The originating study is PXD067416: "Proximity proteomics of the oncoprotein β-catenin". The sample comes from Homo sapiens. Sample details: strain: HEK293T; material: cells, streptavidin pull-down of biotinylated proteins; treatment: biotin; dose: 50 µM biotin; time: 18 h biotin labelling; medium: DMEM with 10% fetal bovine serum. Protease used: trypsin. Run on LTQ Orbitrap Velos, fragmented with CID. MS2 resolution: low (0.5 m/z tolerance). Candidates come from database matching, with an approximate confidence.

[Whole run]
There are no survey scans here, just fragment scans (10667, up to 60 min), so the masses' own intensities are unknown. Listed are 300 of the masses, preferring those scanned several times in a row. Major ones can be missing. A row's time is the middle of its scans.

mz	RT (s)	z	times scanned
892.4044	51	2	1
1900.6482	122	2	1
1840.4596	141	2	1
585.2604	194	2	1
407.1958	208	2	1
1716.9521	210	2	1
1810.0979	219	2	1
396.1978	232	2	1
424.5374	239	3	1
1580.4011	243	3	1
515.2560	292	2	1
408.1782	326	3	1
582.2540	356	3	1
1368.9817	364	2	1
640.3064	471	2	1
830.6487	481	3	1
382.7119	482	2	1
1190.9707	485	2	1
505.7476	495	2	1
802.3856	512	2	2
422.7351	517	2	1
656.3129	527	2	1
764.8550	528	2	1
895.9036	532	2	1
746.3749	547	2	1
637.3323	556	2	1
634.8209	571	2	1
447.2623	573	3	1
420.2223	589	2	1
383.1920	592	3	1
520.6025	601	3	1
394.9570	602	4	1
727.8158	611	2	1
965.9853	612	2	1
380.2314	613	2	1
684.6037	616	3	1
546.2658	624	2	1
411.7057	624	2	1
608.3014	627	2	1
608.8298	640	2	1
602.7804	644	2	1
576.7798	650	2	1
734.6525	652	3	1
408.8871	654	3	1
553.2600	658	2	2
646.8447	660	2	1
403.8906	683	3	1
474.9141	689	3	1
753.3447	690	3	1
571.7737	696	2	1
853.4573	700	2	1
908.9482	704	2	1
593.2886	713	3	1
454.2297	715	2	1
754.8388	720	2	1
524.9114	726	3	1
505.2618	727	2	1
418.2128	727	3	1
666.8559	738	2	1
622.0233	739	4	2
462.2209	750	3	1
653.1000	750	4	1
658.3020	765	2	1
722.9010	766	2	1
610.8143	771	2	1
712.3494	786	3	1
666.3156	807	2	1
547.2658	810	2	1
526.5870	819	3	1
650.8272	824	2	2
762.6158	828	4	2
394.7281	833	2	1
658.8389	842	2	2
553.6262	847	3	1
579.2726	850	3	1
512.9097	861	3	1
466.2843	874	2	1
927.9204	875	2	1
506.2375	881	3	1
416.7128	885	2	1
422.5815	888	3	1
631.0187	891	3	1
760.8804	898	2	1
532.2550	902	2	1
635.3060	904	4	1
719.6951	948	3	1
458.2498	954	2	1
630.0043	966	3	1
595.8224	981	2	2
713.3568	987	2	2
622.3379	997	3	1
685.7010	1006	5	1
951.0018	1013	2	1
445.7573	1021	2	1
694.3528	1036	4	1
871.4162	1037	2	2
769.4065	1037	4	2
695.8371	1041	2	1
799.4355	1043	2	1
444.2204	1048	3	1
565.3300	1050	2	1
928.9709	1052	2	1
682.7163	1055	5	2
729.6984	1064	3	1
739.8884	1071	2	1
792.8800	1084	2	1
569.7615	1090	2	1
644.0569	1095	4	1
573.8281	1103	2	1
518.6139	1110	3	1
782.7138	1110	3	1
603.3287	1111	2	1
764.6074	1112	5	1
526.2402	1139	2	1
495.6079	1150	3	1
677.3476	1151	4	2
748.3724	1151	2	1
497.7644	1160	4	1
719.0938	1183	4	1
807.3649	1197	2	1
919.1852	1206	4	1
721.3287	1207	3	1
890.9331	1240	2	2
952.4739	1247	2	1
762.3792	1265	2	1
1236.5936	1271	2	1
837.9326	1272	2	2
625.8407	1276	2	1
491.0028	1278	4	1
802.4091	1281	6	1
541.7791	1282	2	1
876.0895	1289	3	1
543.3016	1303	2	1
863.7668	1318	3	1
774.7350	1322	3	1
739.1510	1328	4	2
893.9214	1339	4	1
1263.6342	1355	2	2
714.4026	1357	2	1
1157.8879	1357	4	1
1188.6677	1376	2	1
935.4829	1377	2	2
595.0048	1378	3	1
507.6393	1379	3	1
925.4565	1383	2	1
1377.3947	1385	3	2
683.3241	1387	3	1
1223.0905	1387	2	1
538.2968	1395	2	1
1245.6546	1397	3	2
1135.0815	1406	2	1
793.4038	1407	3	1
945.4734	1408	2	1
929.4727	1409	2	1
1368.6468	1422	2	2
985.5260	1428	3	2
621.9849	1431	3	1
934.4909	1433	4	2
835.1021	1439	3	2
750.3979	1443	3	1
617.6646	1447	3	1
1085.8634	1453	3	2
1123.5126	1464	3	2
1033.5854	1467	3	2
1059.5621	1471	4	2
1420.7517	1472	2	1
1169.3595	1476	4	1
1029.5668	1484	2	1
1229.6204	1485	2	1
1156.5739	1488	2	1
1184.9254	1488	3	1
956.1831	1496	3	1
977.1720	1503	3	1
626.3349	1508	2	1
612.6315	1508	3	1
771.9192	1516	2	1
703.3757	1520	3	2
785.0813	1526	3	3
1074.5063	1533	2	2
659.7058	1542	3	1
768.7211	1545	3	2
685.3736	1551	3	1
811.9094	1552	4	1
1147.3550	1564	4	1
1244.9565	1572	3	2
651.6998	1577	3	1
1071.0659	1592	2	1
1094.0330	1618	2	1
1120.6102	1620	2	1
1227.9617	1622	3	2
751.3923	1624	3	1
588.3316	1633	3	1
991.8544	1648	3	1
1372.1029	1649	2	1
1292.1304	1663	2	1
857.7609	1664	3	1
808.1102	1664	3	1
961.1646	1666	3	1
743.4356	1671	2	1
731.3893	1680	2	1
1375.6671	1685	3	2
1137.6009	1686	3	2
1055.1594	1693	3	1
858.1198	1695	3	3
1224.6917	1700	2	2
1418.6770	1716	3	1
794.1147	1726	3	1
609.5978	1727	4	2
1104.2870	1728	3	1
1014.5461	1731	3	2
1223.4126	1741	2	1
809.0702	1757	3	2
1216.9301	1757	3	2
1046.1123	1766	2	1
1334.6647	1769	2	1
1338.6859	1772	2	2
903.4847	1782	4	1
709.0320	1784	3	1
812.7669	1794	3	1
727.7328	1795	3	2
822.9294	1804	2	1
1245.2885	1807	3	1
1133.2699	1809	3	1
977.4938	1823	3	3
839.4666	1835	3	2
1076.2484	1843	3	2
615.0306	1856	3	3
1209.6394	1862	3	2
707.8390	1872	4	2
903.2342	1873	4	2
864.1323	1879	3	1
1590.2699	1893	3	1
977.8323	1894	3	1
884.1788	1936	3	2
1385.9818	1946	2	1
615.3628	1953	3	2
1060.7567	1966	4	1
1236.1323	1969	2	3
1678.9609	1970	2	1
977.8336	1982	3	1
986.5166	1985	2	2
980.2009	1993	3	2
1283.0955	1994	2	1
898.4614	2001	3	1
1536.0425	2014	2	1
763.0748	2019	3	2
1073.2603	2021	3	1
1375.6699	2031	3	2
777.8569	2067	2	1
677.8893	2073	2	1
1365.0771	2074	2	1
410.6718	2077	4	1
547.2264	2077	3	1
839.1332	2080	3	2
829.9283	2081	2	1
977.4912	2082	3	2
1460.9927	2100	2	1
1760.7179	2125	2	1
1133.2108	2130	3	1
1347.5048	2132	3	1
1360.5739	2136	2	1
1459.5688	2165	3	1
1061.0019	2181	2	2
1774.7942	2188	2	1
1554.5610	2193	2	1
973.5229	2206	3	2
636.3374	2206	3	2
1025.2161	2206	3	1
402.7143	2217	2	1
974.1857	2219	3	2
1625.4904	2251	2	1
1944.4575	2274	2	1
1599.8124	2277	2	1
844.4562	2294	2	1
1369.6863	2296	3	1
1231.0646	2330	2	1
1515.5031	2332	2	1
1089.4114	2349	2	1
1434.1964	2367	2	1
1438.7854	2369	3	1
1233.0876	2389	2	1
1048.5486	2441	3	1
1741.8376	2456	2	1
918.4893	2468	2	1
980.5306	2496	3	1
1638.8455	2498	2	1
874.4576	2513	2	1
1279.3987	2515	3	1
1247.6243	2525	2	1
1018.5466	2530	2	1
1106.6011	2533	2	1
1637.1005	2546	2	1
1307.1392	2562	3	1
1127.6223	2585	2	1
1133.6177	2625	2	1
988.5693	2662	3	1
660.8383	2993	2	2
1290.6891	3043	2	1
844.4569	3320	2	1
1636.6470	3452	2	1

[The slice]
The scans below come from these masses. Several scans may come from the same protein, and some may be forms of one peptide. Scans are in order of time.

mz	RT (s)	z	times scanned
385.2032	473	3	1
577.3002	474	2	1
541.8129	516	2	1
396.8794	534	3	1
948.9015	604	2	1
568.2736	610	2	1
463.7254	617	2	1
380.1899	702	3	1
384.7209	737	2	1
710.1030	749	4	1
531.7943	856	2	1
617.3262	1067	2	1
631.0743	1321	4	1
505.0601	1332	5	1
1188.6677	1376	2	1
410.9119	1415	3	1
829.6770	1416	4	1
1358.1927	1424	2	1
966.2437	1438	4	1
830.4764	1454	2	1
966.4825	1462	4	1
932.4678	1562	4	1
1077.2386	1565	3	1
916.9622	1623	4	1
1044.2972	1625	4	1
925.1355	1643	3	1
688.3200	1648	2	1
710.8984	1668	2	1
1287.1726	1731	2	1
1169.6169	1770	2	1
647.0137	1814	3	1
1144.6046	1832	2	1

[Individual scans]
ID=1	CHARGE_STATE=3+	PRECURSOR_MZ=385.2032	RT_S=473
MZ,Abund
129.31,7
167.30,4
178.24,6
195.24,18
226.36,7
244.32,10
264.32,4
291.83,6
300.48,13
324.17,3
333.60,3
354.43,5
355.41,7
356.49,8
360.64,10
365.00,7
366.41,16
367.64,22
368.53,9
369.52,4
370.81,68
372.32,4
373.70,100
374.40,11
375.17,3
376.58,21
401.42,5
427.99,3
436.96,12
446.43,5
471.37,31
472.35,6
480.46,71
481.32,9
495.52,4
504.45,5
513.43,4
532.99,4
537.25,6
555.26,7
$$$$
Likeliest peptide: GHSASDKVQPK - near certain
What each peak is: 244.32 -> y2, 372.32 -> y3, 471.37 -> y4, 300.48 -> y5^2, 401.42 -> y7^2, 436.96 -> y8^2, 480.46 -> y9^2, 366.41 -> y10^3, 195.24 -> b2, 555.26 -> b6, 504.45 -> b10^2, 472.35 -> y4 13C

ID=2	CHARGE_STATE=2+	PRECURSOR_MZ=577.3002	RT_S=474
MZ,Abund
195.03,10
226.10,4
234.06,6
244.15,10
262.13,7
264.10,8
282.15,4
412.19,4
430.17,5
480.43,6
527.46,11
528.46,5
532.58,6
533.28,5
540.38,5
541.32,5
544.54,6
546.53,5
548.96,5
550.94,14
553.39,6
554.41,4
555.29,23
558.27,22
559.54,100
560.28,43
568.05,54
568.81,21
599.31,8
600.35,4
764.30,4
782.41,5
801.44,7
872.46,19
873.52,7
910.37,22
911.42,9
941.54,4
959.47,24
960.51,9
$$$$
Same neutral mass as scan 1, at another charge and at about the same time. The peaks in common include that scan's b2, b6, y2 and y9^2.
Likeliest peptide: GHSASDKVQPK - near certain
What each peak is: 244.15 -> y2, 599.31 -> y5, 801.44 -> y7, 872.46 -> y8, 959.47 -> y9, 480.43 -> y9^2, 548.96 -> y10^2, 195.03 -> b2, 282.15 -> b3, 555.29 -> b6, 782.41 -> b8, 910.37 -> b9, 226.10 -> y2-H2O, 941.54 -> y9-H2O, 264.10 -> b3-H2O, 764.30 -> b8-H2O, 412.19 -> a5, 568.05 -> precursor-H2O^2, 600.35 -> y5 13C, 873.52 -> y8 13C, 911.42 -> b9 13C, 960.51 -> y9 13C

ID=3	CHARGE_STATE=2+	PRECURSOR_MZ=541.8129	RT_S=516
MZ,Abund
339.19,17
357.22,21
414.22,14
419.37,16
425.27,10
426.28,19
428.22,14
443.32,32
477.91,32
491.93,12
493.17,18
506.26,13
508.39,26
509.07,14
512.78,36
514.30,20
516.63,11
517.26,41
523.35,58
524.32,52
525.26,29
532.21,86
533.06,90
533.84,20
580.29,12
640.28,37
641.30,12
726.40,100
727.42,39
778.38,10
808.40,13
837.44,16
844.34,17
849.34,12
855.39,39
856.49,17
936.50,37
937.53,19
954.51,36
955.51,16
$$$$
Likeliest peptide: KVEPGEPAKK - near certain
What each peak is: 443.32 -> y4, 726.40 -> y7, 855.39 -> y8, 428.22 -> y8^2, 954.51 -> y9, 477.91 -> y9^2, 357.22 -> b3, 640.28 -> b6, 808.40 -> b8, 936.50 -> b9, 425.27 -> y4-H2O, 837.44 -> y8-H2O, 339.19 -> b3-H2O, 493.17 -> b5-H2O, 426.28 -> a4 or y4-NH3, 533.06 -> precursor-H2O^2, 641.30 -> b6 13C, 727.42 -> y7 13C, 856.49 -> y8 13C, 955.51 -> y9 13C

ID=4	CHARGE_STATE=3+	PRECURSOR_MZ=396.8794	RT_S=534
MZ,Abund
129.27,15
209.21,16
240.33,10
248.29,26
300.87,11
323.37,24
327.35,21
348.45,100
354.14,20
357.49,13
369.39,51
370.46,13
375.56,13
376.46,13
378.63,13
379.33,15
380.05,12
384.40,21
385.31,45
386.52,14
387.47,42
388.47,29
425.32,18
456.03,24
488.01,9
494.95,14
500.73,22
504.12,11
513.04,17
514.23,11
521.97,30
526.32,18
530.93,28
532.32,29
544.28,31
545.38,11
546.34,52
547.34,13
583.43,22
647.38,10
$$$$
Likeliest peptide: QETQGLQKEK - likely; alternatively QKEQEASQLK - long shot
Different peptides fit this precursor.
What each peak is (top candidate): 532.32 -> y4, 323.37 -> y5^2, 530.93 -> y9^2, 544.28 -> b5, 521.97 -> b9^2 or y9-H2O^2, 545.38 -> b5 13C

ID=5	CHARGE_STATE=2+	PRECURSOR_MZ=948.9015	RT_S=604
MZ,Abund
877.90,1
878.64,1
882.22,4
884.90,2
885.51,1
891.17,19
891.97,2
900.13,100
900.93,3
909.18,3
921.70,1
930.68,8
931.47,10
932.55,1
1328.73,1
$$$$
Likeliest peptide: S(ph)RTGSESSQTGTSTTSSR - long shot; alternatively SRTGS(ph)ESSQTGTSTTSSR - long shot; alternatively SRTGSESSQTGTS(ph)TTSSR - long shot; alternatively SRTGSESS(ph)QTGTSTTSSR - long shot
The peaks do not settle the modification site.
What each peak is (top candidate): 900.13 -> precursor-H3PO4^2

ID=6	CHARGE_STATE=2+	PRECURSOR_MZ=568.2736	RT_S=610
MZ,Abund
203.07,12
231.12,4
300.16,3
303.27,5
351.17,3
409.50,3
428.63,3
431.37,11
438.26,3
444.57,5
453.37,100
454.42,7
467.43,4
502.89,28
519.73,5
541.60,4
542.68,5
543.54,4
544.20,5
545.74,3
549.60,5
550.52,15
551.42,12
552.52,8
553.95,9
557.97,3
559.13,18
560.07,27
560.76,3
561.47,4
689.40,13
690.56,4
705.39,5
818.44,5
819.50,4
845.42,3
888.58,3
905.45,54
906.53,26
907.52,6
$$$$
Likeliest peptide: MVSEEEKQR - near certain
What each peak is: 303.27 -> y2, 431.37 -> y3, 689.40 -> y5, 818.44 -> y6, 905.45 -> y7, 453.37 -> y7^2, 502.89 -> y8^2, 231.12 -> b2, 705.39 -> b6, 888.58 -> y7-NH3, 300.16 -> b3-H2O, 203.07 -> a2, 559.13 -> precursor-H2O^2, 690.56 -> y5 13C, 906.53 -> y7 13C

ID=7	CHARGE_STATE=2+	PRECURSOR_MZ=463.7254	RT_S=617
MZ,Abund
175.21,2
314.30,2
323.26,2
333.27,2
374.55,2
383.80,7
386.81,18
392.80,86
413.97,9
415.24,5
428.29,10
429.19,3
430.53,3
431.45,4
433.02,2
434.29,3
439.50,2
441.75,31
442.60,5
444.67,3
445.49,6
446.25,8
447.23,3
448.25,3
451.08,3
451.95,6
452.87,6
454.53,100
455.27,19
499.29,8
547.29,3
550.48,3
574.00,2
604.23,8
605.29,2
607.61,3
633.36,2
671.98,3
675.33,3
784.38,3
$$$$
Likeliest peptide: PGPAGGGGGGSR - very likely
What each peak is: 175.21 -> y1, 547.29 -> y7, 604.23 -> y8, 675.33 -> y9, 386.81 -> y10^2, 323.26 -> b4, 454.53 -> precursor-H2O^2, 605.29 -> y8 13C

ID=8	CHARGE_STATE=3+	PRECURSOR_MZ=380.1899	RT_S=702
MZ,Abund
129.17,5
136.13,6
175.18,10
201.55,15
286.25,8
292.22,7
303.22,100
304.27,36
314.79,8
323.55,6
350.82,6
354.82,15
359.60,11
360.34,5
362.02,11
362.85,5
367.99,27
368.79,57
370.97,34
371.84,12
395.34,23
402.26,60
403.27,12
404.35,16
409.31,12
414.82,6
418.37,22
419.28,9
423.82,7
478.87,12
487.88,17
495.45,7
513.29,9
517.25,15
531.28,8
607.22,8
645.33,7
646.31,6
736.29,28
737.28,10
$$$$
Likeliest peptide: YKAEDEVQR with an M+1 precursor - very likely; alternatively QQHVEDVQR - long shot
Different peptides fit this precursor.
What each peak is (top candidate): 175.18 -> y1, 303.22 -> y2, 402.26 -> y3, 201.55 -> y3^2, 531.28 -> y4, 323.55 -> y5^2, 423.82 -> y7^2, 487.88 -> y8^2, 292.22 -> b2, 607.22 -> b5, 736.29 -> b6, 368.79 -> b6^2, 418.37 -> b7^2, 286.25 -> y2-NH3, 513.29 -> y4-H2O, 314.79 -> y5-H2O^2, 414.82 -> y7-H2O^2, 478.87 -> y8-H2O^2, 409.31 -> b7-H2O^2, 403.27 -> y3 13C, 737.28 -> b6 13C

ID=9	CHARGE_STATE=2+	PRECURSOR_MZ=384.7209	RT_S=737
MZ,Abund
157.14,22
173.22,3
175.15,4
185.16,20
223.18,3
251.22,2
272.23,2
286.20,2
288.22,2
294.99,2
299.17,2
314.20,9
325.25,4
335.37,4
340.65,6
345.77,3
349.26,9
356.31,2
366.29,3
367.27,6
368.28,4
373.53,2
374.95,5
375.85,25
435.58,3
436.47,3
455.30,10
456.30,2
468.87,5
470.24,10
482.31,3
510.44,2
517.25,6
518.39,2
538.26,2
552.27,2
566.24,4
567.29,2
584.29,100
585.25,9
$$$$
Likeliest peptide: ALNRPPT - near certain
What each peak is: 314.20 -> y3, 470.24 -> y4, 584.29 -> y5, 349.26 -> y6^2, 185.16 -> b2, 299.17 -> b3, 455.30 -> b4, 566.24 -> y5-H2O, 157.14 -> a2, 375.85 -> precursor-H2O^2, 456.30 -> b4 13C, 585.25 -> y5 13C

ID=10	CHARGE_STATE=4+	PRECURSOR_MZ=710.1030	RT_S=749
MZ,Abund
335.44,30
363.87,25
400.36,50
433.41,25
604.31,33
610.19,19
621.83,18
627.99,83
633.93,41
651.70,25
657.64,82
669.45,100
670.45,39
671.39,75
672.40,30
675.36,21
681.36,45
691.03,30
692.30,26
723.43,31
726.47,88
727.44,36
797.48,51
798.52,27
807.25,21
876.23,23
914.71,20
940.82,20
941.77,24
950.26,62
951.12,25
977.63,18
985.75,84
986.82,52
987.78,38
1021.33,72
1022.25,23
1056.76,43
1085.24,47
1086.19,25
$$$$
Likeliest peptide: QRQEEPPPGPQRPDQSAAAAGPGDPKR - very likely
What each peak is: 400.36 -> y3, 669.45 -> y6, 335.44 -> y6^2, 726.47 -> y7, 363.87 -> y7^2, 797.48 -> y8, 691.03 -> y21^3, 723.43 -> y22^3, 671.39 -> b5, 433.41 -> b7^2, 807.25 -> b14^2, 914.71 -> b16^2, 610.19 -> b16^3, 950.26 -> b17^2, 633.93 -> b17^3, 985.75 -> b18^2, 657.64 -> b18^3, 1021.33 -> b19^2, 681.36 -> b19^3, 1056.76 -> b20^2, 1085.24 -> b21^2, 670.45 -> y6 13C, 672.40 -> b5 13C, 727.44 -> y7 13C, 798.52 -> y8 13C

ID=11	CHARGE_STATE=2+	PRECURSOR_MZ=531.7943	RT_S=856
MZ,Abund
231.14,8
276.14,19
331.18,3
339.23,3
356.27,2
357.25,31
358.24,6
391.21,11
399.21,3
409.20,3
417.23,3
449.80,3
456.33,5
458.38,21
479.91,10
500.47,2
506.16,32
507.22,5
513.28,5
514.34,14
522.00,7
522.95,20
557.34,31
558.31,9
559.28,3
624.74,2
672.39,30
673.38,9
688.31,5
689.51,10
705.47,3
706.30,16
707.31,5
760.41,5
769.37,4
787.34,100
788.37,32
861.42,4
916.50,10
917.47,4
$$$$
Likeliest peptide: FKDDSLPIK - near certain
What each peak is: 357.25 -> y3, 557.34 -> y5, 672.39 -> y6, 787.34 -> y7, 458.38 -> y8^2, 276.14 -> b2, 391.21 -> b3, 506.16 -> b4, 706.30 -> b6, 916.50 -> b8, 339.23 -> y3-H2O, 769.37 -> y7-H2O, 688.31 -> b6-H2O, 522.95 -> precursor-H2O^2, 358.24 -> y3 13C, 507.22 -> b4 13C, 558.31 -> y5 13C, 673.38 -> y6 13C, 707.31 -> b6 13C, 788.37 -> y7 13C, 917.47 -> b8 13C

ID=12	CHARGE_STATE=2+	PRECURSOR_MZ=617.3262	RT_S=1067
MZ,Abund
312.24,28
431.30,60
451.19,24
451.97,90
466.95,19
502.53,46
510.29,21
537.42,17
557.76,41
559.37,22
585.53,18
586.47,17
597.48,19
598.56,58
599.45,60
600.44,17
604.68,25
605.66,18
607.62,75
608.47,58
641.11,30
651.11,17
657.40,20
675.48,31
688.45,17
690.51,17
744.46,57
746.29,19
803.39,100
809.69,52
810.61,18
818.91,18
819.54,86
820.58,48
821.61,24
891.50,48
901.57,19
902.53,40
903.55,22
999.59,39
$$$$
Likeliest peptide: AASIFGGAKPVDT - near certain
What each peak is: 431.30 -> y4, 559.37 -> y5, 744.46 -> y8, 891.50 -> y9, 675.48 -> b8, 803.39 -> b9, 999.59 -> b11, 657.40 -> b8-H2O

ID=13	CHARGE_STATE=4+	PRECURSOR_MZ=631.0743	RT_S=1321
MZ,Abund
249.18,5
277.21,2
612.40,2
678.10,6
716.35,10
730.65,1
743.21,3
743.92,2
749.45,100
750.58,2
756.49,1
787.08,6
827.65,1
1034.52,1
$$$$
Likeliest peptide: YIVN(deam)GSHEANKLQDMLDGFIKK - long shot; alternatively YIVNGSHEAN(deam)KLQDMLDGFIKK - long shot
The peaks do not settle the modification site.
What each peak is (top candidate): 678.10 -> y18^3, 716.35 -> y19^3, 749.45 -> y20^3, 787.08 -> y21^3, 277.21 -> b2, 743.21 -> y20-H2O^3, 249.18 -> a2

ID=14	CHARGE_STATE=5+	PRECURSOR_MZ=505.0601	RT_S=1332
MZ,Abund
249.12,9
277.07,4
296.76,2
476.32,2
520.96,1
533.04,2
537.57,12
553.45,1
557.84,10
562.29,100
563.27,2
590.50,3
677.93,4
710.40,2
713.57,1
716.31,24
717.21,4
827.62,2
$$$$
Likeliest peptide: YIVN(deam)GSHEANKLQDMLDGFIKK - toss-up; alternatively YIVNGSHEAN(deam)KLQDMLDGFIKK - long shot
The peaks do not settle the modification site.
What each peak is (top candidate): 677.93 -> y18^3, 716.31 -> y19^3, 277.07 -> b2, 249.12 -> a2, 562.29 -> b15-H2O^3 or b15-NH3^3

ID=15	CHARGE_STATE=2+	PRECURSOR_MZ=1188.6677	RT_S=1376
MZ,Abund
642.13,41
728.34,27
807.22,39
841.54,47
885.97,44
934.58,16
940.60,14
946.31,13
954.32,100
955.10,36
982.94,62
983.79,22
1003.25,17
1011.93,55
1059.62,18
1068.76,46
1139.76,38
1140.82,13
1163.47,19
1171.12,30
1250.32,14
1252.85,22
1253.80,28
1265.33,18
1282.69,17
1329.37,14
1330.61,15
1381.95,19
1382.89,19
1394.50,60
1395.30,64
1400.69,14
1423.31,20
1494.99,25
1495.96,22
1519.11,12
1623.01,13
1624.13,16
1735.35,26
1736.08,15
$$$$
Likeliest peptide: LQLN(deam)GNLQLELAQVLAQERPK - likely; alternatively LQLNGN(deam)LQLELAQVLAQERPK - long shot
The peaks do not settle the modification site.
What each peak is (top candidate): 841.54 -> y7, 940.60 -> y8, 1068.76 -> y9, 1139.76 -> y10, 1252.85 -> y11, 1381.95 -> y12, 1494.99 -> y13, 1623.01 -> y14, 1736.08 -> y15, 954.32 -> y17^2, 1011.93 -> y18^2, 1140.82 -> y10 13C, 1382.89 -> y12 13C, 1495.96 -> y13 13C

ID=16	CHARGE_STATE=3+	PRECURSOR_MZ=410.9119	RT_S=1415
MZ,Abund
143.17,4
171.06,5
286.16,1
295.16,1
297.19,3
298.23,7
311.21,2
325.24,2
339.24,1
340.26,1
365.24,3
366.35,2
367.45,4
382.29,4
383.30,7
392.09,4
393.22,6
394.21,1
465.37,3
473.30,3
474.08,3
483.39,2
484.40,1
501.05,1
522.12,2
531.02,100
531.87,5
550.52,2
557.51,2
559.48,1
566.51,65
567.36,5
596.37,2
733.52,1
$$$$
Likeliest peptide: VADLVHILTHL - near certain
What each peak is: 531.02 -> y9^2, 566.51 -> y10^2, 171.06 -> b2, 465.37 -> y4-H2O, 143.17 -> a2

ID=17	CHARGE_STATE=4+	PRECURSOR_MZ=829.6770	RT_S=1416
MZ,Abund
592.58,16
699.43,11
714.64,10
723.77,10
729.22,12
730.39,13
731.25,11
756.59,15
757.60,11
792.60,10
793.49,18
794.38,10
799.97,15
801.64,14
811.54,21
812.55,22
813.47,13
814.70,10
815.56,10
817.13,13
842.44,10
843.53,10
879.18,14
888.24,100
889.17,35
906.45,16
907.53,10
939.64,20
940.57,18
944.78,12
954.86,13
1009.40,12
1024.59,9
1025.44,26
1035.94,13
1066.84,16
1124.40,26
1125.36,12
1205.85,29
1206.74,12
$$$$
Likeliest peptide: DKPNPQLIYDDEIPSLKIEDTVFHVFDK - very likely
What each peak is: 792.60 -> y6, 888.24 -> y15^2, 944.78 -> y16^2, 1009.40 -> y17^2, 1066.84 -> y18^2, 1124.40 -> y19^2, 1205.85 -> y20^2, 793.49 -> b7, 906.45 -> b8, 794.38 -> b7 13C, 907.53 -> b8 13C

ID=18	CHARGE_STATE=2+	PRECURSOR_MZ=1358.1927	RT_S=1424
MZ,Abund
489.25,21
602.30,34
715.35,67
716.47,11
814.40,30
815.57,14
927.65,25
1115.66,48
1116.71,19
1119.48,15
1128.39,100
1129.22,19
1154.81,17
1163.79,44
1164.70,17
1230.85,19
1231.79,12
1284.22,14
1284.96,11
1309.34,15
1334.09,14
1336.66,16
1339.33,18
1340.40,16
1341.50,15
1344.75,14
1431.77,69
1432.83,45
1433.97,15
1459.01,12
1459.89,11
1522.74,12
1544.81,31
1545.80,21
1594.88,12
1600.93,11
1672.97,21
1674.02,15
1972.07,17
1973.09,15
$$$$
Likeliest peptide: FLEAPVSGNQQLSNDGMLVILAAGDR - near certain
What each peak is: 489.25 -> y5, 602.30 -> y6, 715.35 -> y7, 814.40 -> y8, 927.65 -> y9, 1115.66 -> y11, 1230.85 -> y12, 1344.75 -> y13, 1431.77 -> y14, 1544.81 -> y15, 1672.97 -> y16, 1972.07 -> y19, 1128.39 -> y22^2, 1163.79 -> y23^2, 1600.93 -> b15, 1154.81 -> y23-H2O^2 or b11-NH3, 1284.96 -> y25^2 or b12, 815.57 -> y8 13C, 1116.71 -> y11 13C, 1231.79 -> y12 13C, 1432.83 -> y14 13C, 1545.80 -> y15 13C, 1674.02 -> y16 13C, 1973.09 -> y19 13C

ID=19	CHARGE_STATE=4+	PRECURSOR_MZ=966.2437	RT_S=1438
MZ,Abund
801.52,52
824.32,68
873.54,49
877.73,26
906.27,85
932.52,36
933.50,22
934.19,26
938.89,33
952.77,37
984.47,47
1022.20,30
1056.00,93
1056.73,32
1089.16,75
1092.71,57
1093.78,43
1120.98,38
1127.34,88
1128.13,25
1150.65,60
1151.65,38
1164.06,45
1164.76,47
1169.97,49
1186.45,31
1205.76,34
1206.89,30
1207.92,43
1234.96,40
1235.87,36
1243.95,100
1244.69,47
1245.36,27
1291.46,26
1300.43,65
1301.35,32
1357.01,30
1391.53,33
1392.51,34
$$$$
Likeliest peptide: EIIQDVTLHDLDVANARPQGGQDILSMMGQLMKPK - near certain
What each peak is: 801.52 -> y7, 932.52 -> y8, 1150.65 -> y10, 1169.97 -> y32^3, 1245.36 -> y34^3, 952.77 -> b17^2, 1243.95 -> b23^2, 1300.43 -> b24^2, 1357.01 -> b25^2, 934.19 -> b26^3, 1291.46 -> b24-H2O^2, 1186.45 -> y22^2 or b22^2, 933.50 -> y8 13C, 1151.65 -> y10 13C

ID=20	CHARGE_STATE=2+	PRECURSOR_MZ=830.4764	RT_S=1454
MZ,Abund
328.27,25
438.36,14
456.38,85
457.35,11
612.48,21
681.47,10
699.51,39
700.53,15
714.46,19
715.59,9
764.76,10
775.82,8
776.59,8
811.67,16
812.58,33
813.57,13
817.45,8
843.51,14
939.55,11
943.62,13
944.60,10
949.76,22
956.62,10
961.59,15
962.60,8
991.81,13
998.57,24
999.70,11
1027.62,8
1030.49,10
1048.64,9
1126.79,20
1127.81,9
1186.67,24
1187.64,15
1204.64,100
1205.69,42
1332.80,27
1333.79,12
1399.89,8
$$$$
Likeliest peptide: IFSSVQWLSGVKPVL - near certain
What each peak is: 328.27 -> y3, 456.38 -> y4, 612.48 -> y6, 699.51 -> y7, 812.58 -> y8, 998.57 -> y9, 1126.79 -> y10, 1399.89 -> y13, 961.59 -> b8, 1048.64 -> b9, 1204.64 -> b11, 1332.80 -> b12, 438.36 -> y4-H2O, 681.47 -> y7-H2O, 943.62 -> b8-H2O, 1186.67 -> b11-H2O, 457.35 -> y4 13C, 700.53 -> y7 13C, 813.57 -> y8 13C, 962.60 -> b8 13C, 999.70 -> y9 13C, 1127.81 -> y10 13C, 1205.69 -> b11 13C, 1333.79 -> b12 13C

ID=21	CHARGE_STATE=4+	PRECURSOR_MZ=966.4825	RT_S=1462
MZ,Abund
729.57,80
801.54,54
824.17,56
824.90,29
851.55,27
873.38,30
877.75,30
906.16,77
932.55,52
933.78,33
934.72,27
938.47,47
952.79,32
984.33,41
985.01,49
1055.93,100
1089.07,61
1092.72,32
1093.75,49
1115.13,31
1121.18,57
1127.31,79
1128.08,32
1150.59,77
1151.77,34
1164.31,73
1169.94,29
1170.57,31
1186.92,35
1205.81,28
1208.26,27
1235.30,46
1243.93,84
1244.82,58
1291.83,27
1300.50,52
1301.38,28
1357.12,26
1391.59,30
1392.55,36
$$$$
Against scan 19, the neutral mass is about 0.96 Da heavier. The peaks in common include scan 19's b25^2, y7, y8, y10 and y32^3.
Likeliest peptide: EIIQDVTLHDLDVAN(deam)ARPQGGQDILSMMGQLMKPK - toss-up; alternatively EIIQDVTLHDLDVANARPQ(deam)GGQDILSMMGQLMKPK - long shot; alternatively EIIQDVTLHDLDVANARPQGGQ(deam)DILSMMGQLMKPK - long shot
The peaks do not settle the modification site.
What each peak is (top candidate): 801.54 -> y7, 932.55 -> y8, 1150.59 -> y10, 1093.75 -> y20^2, 1089.07 -> y30^3, 1169.94 -> y32^3, 1357.12 -> b25^2, 1121.18 -> b31^3, 1291.83 -> b24-H2O^2, 1186.92 -> y22^2 or b22^2, 1151.77 -> y10 13C

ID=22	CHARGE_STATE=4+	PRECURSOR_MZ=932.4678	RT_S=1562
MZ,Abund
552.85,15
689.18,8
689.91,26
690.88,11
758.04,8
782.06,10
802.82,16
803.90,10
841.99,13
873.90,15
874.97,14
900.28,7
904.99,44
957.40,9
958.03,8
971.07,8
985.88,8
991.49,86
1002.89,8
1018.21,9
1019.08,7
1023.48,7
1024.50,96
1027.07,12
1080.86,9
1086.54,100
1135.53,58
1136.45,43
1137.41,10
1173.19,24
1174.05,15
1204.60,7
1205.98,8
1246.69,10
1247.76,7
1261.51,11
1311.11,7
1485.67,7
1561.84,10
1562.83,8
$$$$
Likeliest peptide: IPNFWVTTFVN(deam)HPQVSALLGEEDEEALHYLTR - long shot; alternatively IPN(deam)FWVTTFVNHPQVSALLGEEDEEALHYLTR - long shot; alternatively IPNFWVTTFVNHPQ(deam)VSALLGEEDEEALHYLTR - long shot
The peaks do not settle the modification site.
What each peak is (top candidate): 802.82 -> y6, 873.90 -> y7, 1002.89 -> y8, 1246.69 -> y10, 1561.84 -> y13, 1023.48 -> y18^2, 1204.60 -> y21^2, 957.40 -> y25^3, 1173.19 -> y30^3, 1205.98 -> b10, 1027.07 -> b18^2, 1018.21 -> b18-H2O^2 or y27-H2O^3, 803.90 -> y6 13C, 1247.76 -> y10 13C, 1562.83 -> y13 13C

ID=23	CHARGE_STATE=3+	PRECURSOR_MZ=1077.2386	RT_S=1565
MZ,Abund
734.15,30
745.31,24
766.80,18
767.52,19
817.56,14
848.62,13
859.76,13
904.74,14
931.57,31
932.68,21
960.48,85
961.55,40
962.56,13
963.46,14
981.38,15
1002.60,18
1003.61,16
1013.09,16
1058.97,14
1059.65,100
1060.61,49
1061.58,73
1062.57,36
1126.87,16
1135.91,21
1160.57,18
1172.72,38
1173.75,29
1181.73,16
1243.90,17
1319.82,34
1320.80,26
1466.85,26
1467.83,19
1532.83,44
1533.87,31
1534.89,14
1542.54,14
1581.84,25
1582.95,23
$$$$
Likeliest peptide: HIYSLMPLLLEAQSTPFQVTPSTMANIVK - very likely
What each peak is: 960.48 -> y9, 1061.58 -> y10, 1160.57 -> y11, 1532.83 -> y14, 766.80 -> y14^2, 817.56 -> y15^2, 745.31 -> b6, 1181.73 -> b10, 1135.91 -> b20^2, 1542.54 -> b28^2, 961.55 -> y9 13C, 1062.57 -> y10 13C, 1533.87 -> y14 13C

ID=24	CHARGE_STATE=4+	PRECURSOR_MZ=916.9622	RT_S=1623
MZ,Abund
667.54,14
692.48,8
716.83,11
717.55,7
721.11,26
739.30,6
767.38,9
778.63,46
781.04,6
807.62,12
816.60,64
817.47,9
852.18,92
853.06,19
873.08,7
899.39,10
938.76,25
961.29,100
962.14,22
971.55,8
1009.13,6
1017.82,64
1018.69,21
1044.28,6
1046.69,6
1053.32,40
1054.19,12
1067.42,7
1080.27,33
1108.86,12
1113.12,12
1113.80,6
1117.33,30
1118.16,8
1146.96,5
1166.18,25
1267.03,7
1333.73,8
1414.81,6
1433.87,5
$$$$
Likeliest peptide: GIGTVTFEQSIEAVQAISMFN(deam)GQLLFDRPMHVK - toss-up
What each peak is: 767.38 -> y6, 692.48 -> y11^2, 721.11 -> y12^2, 852.18 -> y14^2, 961.29 -> y16^2, 1017.82 -> y17^2, 1053.32 -> y18^2, 1117.33 -> y19^2, 1267.03 -> y22^2, 1080.27 -> y28^3, 1333.73 -> b13, 667.54 -> b13^2, 716.83 -> b14^2, 781.04 -> b15^2, 816.60 -> b16^2, 873.08 -> b17^2, 1044.28 -> y18-H2O^2, 1414.81 -> b14-H2O, 807.62 -> b16-H2O^2, 1113.12 -> b21^2 or y29^3

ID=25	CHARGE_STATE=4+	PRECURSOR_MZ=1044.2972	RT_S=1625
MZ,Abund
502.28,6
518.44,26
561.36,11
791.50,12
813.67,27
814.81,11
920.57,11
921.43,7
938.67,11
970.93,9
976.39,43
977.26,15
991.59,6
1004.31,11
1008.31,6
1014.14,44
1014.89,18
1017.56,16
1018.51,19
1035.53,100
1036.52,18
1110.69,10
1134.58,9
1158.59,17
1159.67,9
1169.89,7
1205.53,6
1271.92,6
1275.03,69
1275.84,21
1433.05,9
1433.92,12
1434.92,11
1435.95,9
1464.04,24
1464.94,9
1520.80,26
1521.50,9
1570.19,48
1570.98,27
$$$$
Likeliest peptide: DN(deam)KIPSDLLDKEFLPILQEEPLPPLALVPFTEEEQR - toss-up; alternatively DNKIPSDLLDKEFLPILQ(deam)EEPLPPLALVPFTEEEQR - long shot
The peaks do not settle the modification site.
What each peak is (top candidate): 561.36 -> y4, 791.50 -> y6, 938.67 -> y7, 1035.53 -> y8, 518.44 -> y8^2, 1134.58 -> y9, 813.67 -> y14^2, 1275.03 -> b22^2, 1520.80 -> b27^2, 1570.19 -> b28^2, 1205.53 -> b32^3, 1017.56 -> y8-H2O, 1018.51 -> y8-NH3, 920.57 -> b16^2 or y7-H2O, 1036.52 -> y8 13C

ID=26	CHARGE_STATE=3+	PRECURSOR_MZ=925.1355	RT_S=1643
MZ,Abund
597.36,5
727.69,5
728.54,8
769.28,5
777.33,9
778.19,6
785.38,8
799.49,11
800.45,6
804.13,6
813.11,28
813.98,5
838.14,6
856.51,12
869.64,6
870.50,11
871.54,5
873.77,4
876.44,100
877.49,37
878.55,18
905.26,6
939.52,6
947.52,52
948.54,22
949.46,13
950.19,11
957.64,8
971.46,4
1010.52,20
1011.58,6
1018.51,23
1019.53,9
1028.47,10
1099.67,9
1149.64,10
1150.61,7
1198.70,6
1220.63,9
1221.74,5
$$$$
Likeliest peptide: GVVISEEAATAAVQGAVAMAAPMAGLMEK - very likely
What each peak is: 876.44 -> y8, 947.52 -> y9, 1018.51 -> y10, 1149.64 -> y11, 1220.63 -> y12, 838.14 -> y17^2, 873.77 -> y18^2, 785.38 -> b8, 856.51 -> b9, 957.64 -> b10, 1028.47 -> b11, 1099.67 -> b12, 1198.70 -> b13, 777.33 -> b17^2, 813.11 -> b18^2, 939.52 -> b10-H2O, 1010.52 -> b11-H2O, 804.13 -> b18-H2O^2, 869.64 -> b19-H2O^2, 877.49 -> y8 13C, 948.54 -> y9 13C, 1011.58 -> b11-H2O 13C, 1019.53 -> y10 13C, 1221.74 -> y12 13C

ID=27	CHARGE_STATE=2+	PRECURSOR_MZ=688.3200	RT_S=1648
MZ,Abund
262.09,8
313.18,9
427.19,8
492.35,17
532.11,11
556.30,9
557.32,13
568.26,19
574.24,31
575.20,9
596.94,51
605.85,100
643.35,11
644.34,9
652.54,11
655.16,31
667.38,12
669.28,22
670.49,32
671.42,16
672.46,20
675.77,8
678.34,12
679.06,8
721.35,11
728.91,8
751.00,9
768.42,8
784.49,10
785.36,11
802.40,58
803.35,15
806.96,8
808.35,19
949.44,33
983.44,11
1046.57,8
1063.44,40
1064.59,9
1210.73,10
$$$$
Likeliest peptide: QVPNESFFNFF - near certain
What each peak is: 313.18 -> y2, 427.19 -> y3, 574.24 -> y4, 721.35 -> y5, 808.35 -> y6, 568.26 -> b5, 655.16 -> b6, 802.40 -> b7, 949.44 -> b8, 1063.44 -> b9, 556.30 -> y4-H2O, 557.32 -> y4-NH3, 785.36 -> b7-NH3, 679.06 -> precursor-H2O^2, 575.20 -> y4 13C, 803.35 -> b7 13C, 1064.59 -> b9 13C

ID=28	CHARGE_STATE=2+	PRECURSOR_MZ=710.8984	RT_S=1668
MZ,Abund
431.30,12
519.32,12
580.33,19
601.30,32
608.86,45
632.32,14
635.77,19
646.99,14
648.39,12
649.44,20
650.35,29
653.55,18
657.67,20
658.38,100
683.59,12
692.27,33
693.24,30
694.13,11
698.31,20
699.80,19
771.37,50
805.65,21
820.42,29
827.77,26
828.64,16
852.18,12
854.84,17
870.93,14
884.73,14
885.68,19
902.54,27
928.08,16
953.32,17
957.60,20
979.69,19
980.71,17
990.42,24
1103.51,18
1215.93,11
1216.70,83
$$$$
Likeliest peptide: IGFLGLGLMGSGIVS - near certain
What each peak is: 519.32 -> y6, 650.35 -> y7, 820.42 -> y9, 990.42 -> y11, 431.30 -> b4, 601.30 -> b6, 658.38 -> b7, 771.37 -> b8, 902.54 -> b9, 1216.70 -> b13, 632.32 -> y7-H2O, 1103.51 -> y12 or b12

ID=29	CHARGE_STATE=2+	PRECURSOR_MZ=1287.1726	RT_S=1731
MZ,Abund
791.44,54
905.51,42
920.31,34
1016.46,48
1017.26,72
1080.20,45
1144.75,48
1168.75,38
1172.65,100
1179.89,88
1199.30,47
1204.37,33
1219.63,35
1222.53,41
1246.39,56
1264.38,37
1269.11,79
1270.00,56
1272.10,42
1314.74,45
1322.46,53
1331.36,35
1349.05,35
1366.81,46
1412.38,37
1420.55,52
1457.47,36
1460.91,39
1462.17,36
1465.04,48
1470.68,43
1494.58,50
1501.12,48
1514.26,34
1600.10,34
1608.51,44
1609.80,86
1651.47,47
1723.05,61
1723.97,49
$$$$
Likeliest peptide: LLTAPELILDQWFQ(deam)LSSSGPNSR - long shot; alternatively LLTAPELILDQWFQLSSSGPN(deam)SR - long shot; alternatively LLTAPELILDQ(deam)WFQLSSSGPNSR - long shot
The peaks do not settle the modification site.
What each peak is (top candidate): 791.44 -> y8, 1366.81 -> y12, 1494.58 -> y13, 1609.80 -> y14, 1723.05 -> y15, 1723.97 -> y15 13C

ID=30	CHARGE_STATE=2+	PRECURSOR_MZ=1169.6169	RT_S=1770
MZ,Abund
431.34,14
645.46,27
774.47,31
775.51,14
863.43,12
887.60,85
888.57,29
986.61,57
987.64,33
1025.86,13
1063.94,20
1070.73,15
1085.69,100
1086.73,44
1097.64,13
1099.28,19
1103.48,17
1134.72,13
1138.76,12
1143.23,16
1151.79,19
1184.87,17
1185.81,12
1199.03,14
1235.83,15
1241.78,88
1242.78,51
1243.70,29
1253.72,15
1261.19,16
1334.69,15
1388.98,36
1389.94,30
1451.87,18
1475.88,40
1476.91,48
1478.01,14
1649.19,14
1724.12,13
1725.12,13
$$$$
Likeliest peptide: LAVDTDTFSFGVVVLETLAGQR - near certain
What each peak is: 431.34 -> y4, 645.46 -> y6, 774.47 -> y7, 887.60 -> y8, 986.61 -> y9, 1085.69 -> y10, 1184.87 -> y11, 1241.78 -> y12, 1388.98 -> y13, 1475.88 -> y14, 1724.12 -> y16, 863.43 -> b8, 1097.64 -> b10, 1253.72 -> b12, 1451.87 -> b14, 1334.69 -> b13-H2O, 775.51 -> y7 13C, 888.57 -> y8 13C, 987.64 -> y9 13C, 1086.73 -> y10 13C, 1185.81 -> y11 13C, 1242.78 -> y12 13C, 1389.94 -> y13 13C, 1725.12 -> y16 13C

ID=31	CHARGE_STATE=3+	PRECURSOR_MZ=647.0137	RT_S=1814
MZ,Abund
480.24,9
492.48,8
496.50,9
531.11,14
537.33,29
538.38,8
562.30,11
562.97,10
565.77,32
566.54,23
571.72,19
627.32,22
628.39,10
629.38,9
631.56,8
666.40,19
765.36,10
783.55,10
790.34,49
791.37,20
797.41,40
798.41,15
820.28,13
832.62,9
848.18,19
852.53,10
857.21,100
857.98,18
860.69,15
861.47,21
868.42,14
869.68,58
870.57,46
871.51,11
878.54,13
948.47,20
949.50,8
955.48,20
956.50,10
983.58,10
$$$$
Likeliest peptide: LLPLLQEALSAYFDSMK - near certain
What each peak is: 480.24 -> y4, 627.32 -> y5, 790.34 -> y6, 861.47 -> y7, 948.47 -> y8, 631.56 -> y11^2, 857.21 -> y15^2, 878.54 -> b8, 496.50 -> b9^2, 628.39 -> y5 13C, 791.37 -> y6 13C, 949.50 -> y8 13C

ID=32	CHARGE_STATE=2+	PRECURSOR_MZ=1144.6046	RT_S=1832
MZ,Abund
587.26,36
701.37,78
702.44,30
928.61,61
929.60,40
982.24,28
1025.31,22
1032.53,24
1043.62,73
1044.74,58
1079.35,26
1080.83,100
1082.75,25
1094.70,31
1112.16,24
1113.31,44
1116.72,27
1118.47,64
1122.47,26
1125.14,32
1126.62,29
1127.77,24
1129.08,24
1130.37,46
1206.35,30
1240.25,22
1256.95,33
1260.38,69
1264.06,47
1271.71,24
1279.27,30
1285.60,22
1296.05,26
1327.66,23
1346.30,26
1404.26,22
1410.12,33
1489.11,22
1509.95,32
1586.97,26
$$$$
Likeliest peptide: LLLEVTYEAIVDGGIN(deam)PDSLR - likely
What each peak is: 587.26 -> y5, 1256.95 -> y12, 1327.66 -> y13, 1032.53 -> b9, 1586.97 -> b15, 1126.62 -> y11-NH3, 1079.35 -> y20-H2O^2

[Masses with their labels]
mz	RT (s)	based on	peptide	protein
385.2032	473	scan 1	GHSASDKVQPK	ORC2
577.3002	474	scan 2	GHSASDKVQPK	ORC2
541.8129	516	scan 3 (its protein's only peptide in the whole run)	KVEPGEPAKK	C1orf52 (rests on one peptide)
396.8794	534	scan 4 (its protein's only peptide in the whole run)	QETQGLQKEK (uncertain)	SMC4, if the peptide is right (rests on one peptide)
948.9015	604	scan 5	S(ph)RTGSESSQTGTSTTSSR (only a guess)	EIF4B, if the peptide is right
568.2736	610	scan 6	MVSEEEKQR	CCDC43
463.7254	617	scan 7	PGPAGGGGGGSR	TRIR
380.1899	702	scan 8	YKAEDEVQR with an M+1 precursor	HSPA1A (or a close relative)
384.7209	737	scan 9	ALNRPPT	EIF5
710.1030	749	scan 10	QRQEEPPPGPQRPDQSAAAAGPGDPKR	TRIR
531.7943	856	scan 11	FKDDSLPIK	CD2AP
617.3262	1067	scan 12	AASIFGGAKPVDT	EIF4B
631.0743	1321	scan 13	YIVN(deam)GSHEANKLQDMLDGFIKK (only a guess)	EIF5, if the peptide is right
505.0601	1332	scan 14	YIVN(deam)GSHEANKLQDMLDGFIKK (only a guess)	EIF5, if the peptide is right
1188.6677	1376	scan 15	LQLN(deam)GNLQLELAQVLAQERPK (site uncertain)	FASN
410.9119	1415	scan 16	VADLVHILTHL	IRAK1
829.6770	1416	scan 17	DKPNPQLIYDDEIPSLKIEDTVFHVFDK	DIS3
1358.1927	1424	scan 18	FLEAPVSGNQQLSNDGMLVILAAGDR	GLYR1
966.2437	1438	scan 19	EIIQDVTLHDLDVANARPQGGQDILSMMGQLMKPK	RUVBL1
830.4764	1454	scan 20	IFSSVQWLSGVKPVL	UBE2O
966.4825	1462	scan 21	EIIQDVTLHDLDVAN(deam)ARPQGGQDILSMMGQLMKPK (uncertain)	RUVBL1, if the peptide is right
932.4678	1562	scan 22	IPNFWVTTFVN(deam)HPQVSALLGEEDEEALHYLTR (only a guess)	SET, if the peptide is right
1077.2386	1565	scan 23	HIYSLMPLLLEAQSTPFQVTPSTMANIVK	CACUL1
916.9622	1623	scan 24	GIGTVTFEQSIEAVQAISMFN(deam)GQLLFDRPMHVK (only a guess)	HNRNPM, if the peptide is right
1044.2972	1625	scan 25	DN(deam)KIPSDLLDKEFLPILQEEPLPPLALVPFTEEEQR (only a guess)	GIGYF2, if the peptide is right
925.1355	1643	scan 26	GVVISEEAATAAVQGAVAMAAPMAGLMEK	UBE2O
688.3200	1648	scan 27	QVPNESFFNFF	NAP1L4
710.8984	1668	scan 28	IGFLGLGLMGSGIVS	GLYR1
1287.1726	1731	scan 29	LLTAPELILDQWFQ(deam)LSSSGPNSR (only a guess)	ESYT1, if the peptide is right
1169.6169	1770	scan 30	LAVDTDTFSFGVVVLETLAGQR	IRAK1
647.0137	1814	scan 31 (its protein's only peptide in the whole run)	LLPLLQEALSAYFDSMK	PRUNE1 (rests on one peptide)
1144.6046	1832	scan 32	LLLEVTYEAIVDGGIN(deam)PDSLR (uncertain)	FASN, if the peptide is right

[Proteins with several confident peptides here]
- Scans 7 and 10: 2 peptides of Telomerase RNA component interacting RNase (TRIR, Q9BQ61). These scans cover residues 16-27 and 79-105 of its 176 residues.
- Scans 16 and 30: 2 peptides of Interleukin-1 receptor-associated kinase 1 (IRAK1, P51617). These scans cover residues 80-90 and 401-422 of its 712 residues.
- Scans 18 and 28: 2 peptides of Cytokine-like nuclear factor N-PAC (GLYR1, Q49A26). These scans cover residues 270-284 and 382-407 of its 553 residues.
- Scans 20 and 26: 2 peptides of (E3-independent) E2 ubiquitin-conjugating enzyme (UBE2O, Q9C0C9). These scans cover residues 272-286 and 773-801 of its 1292 residues.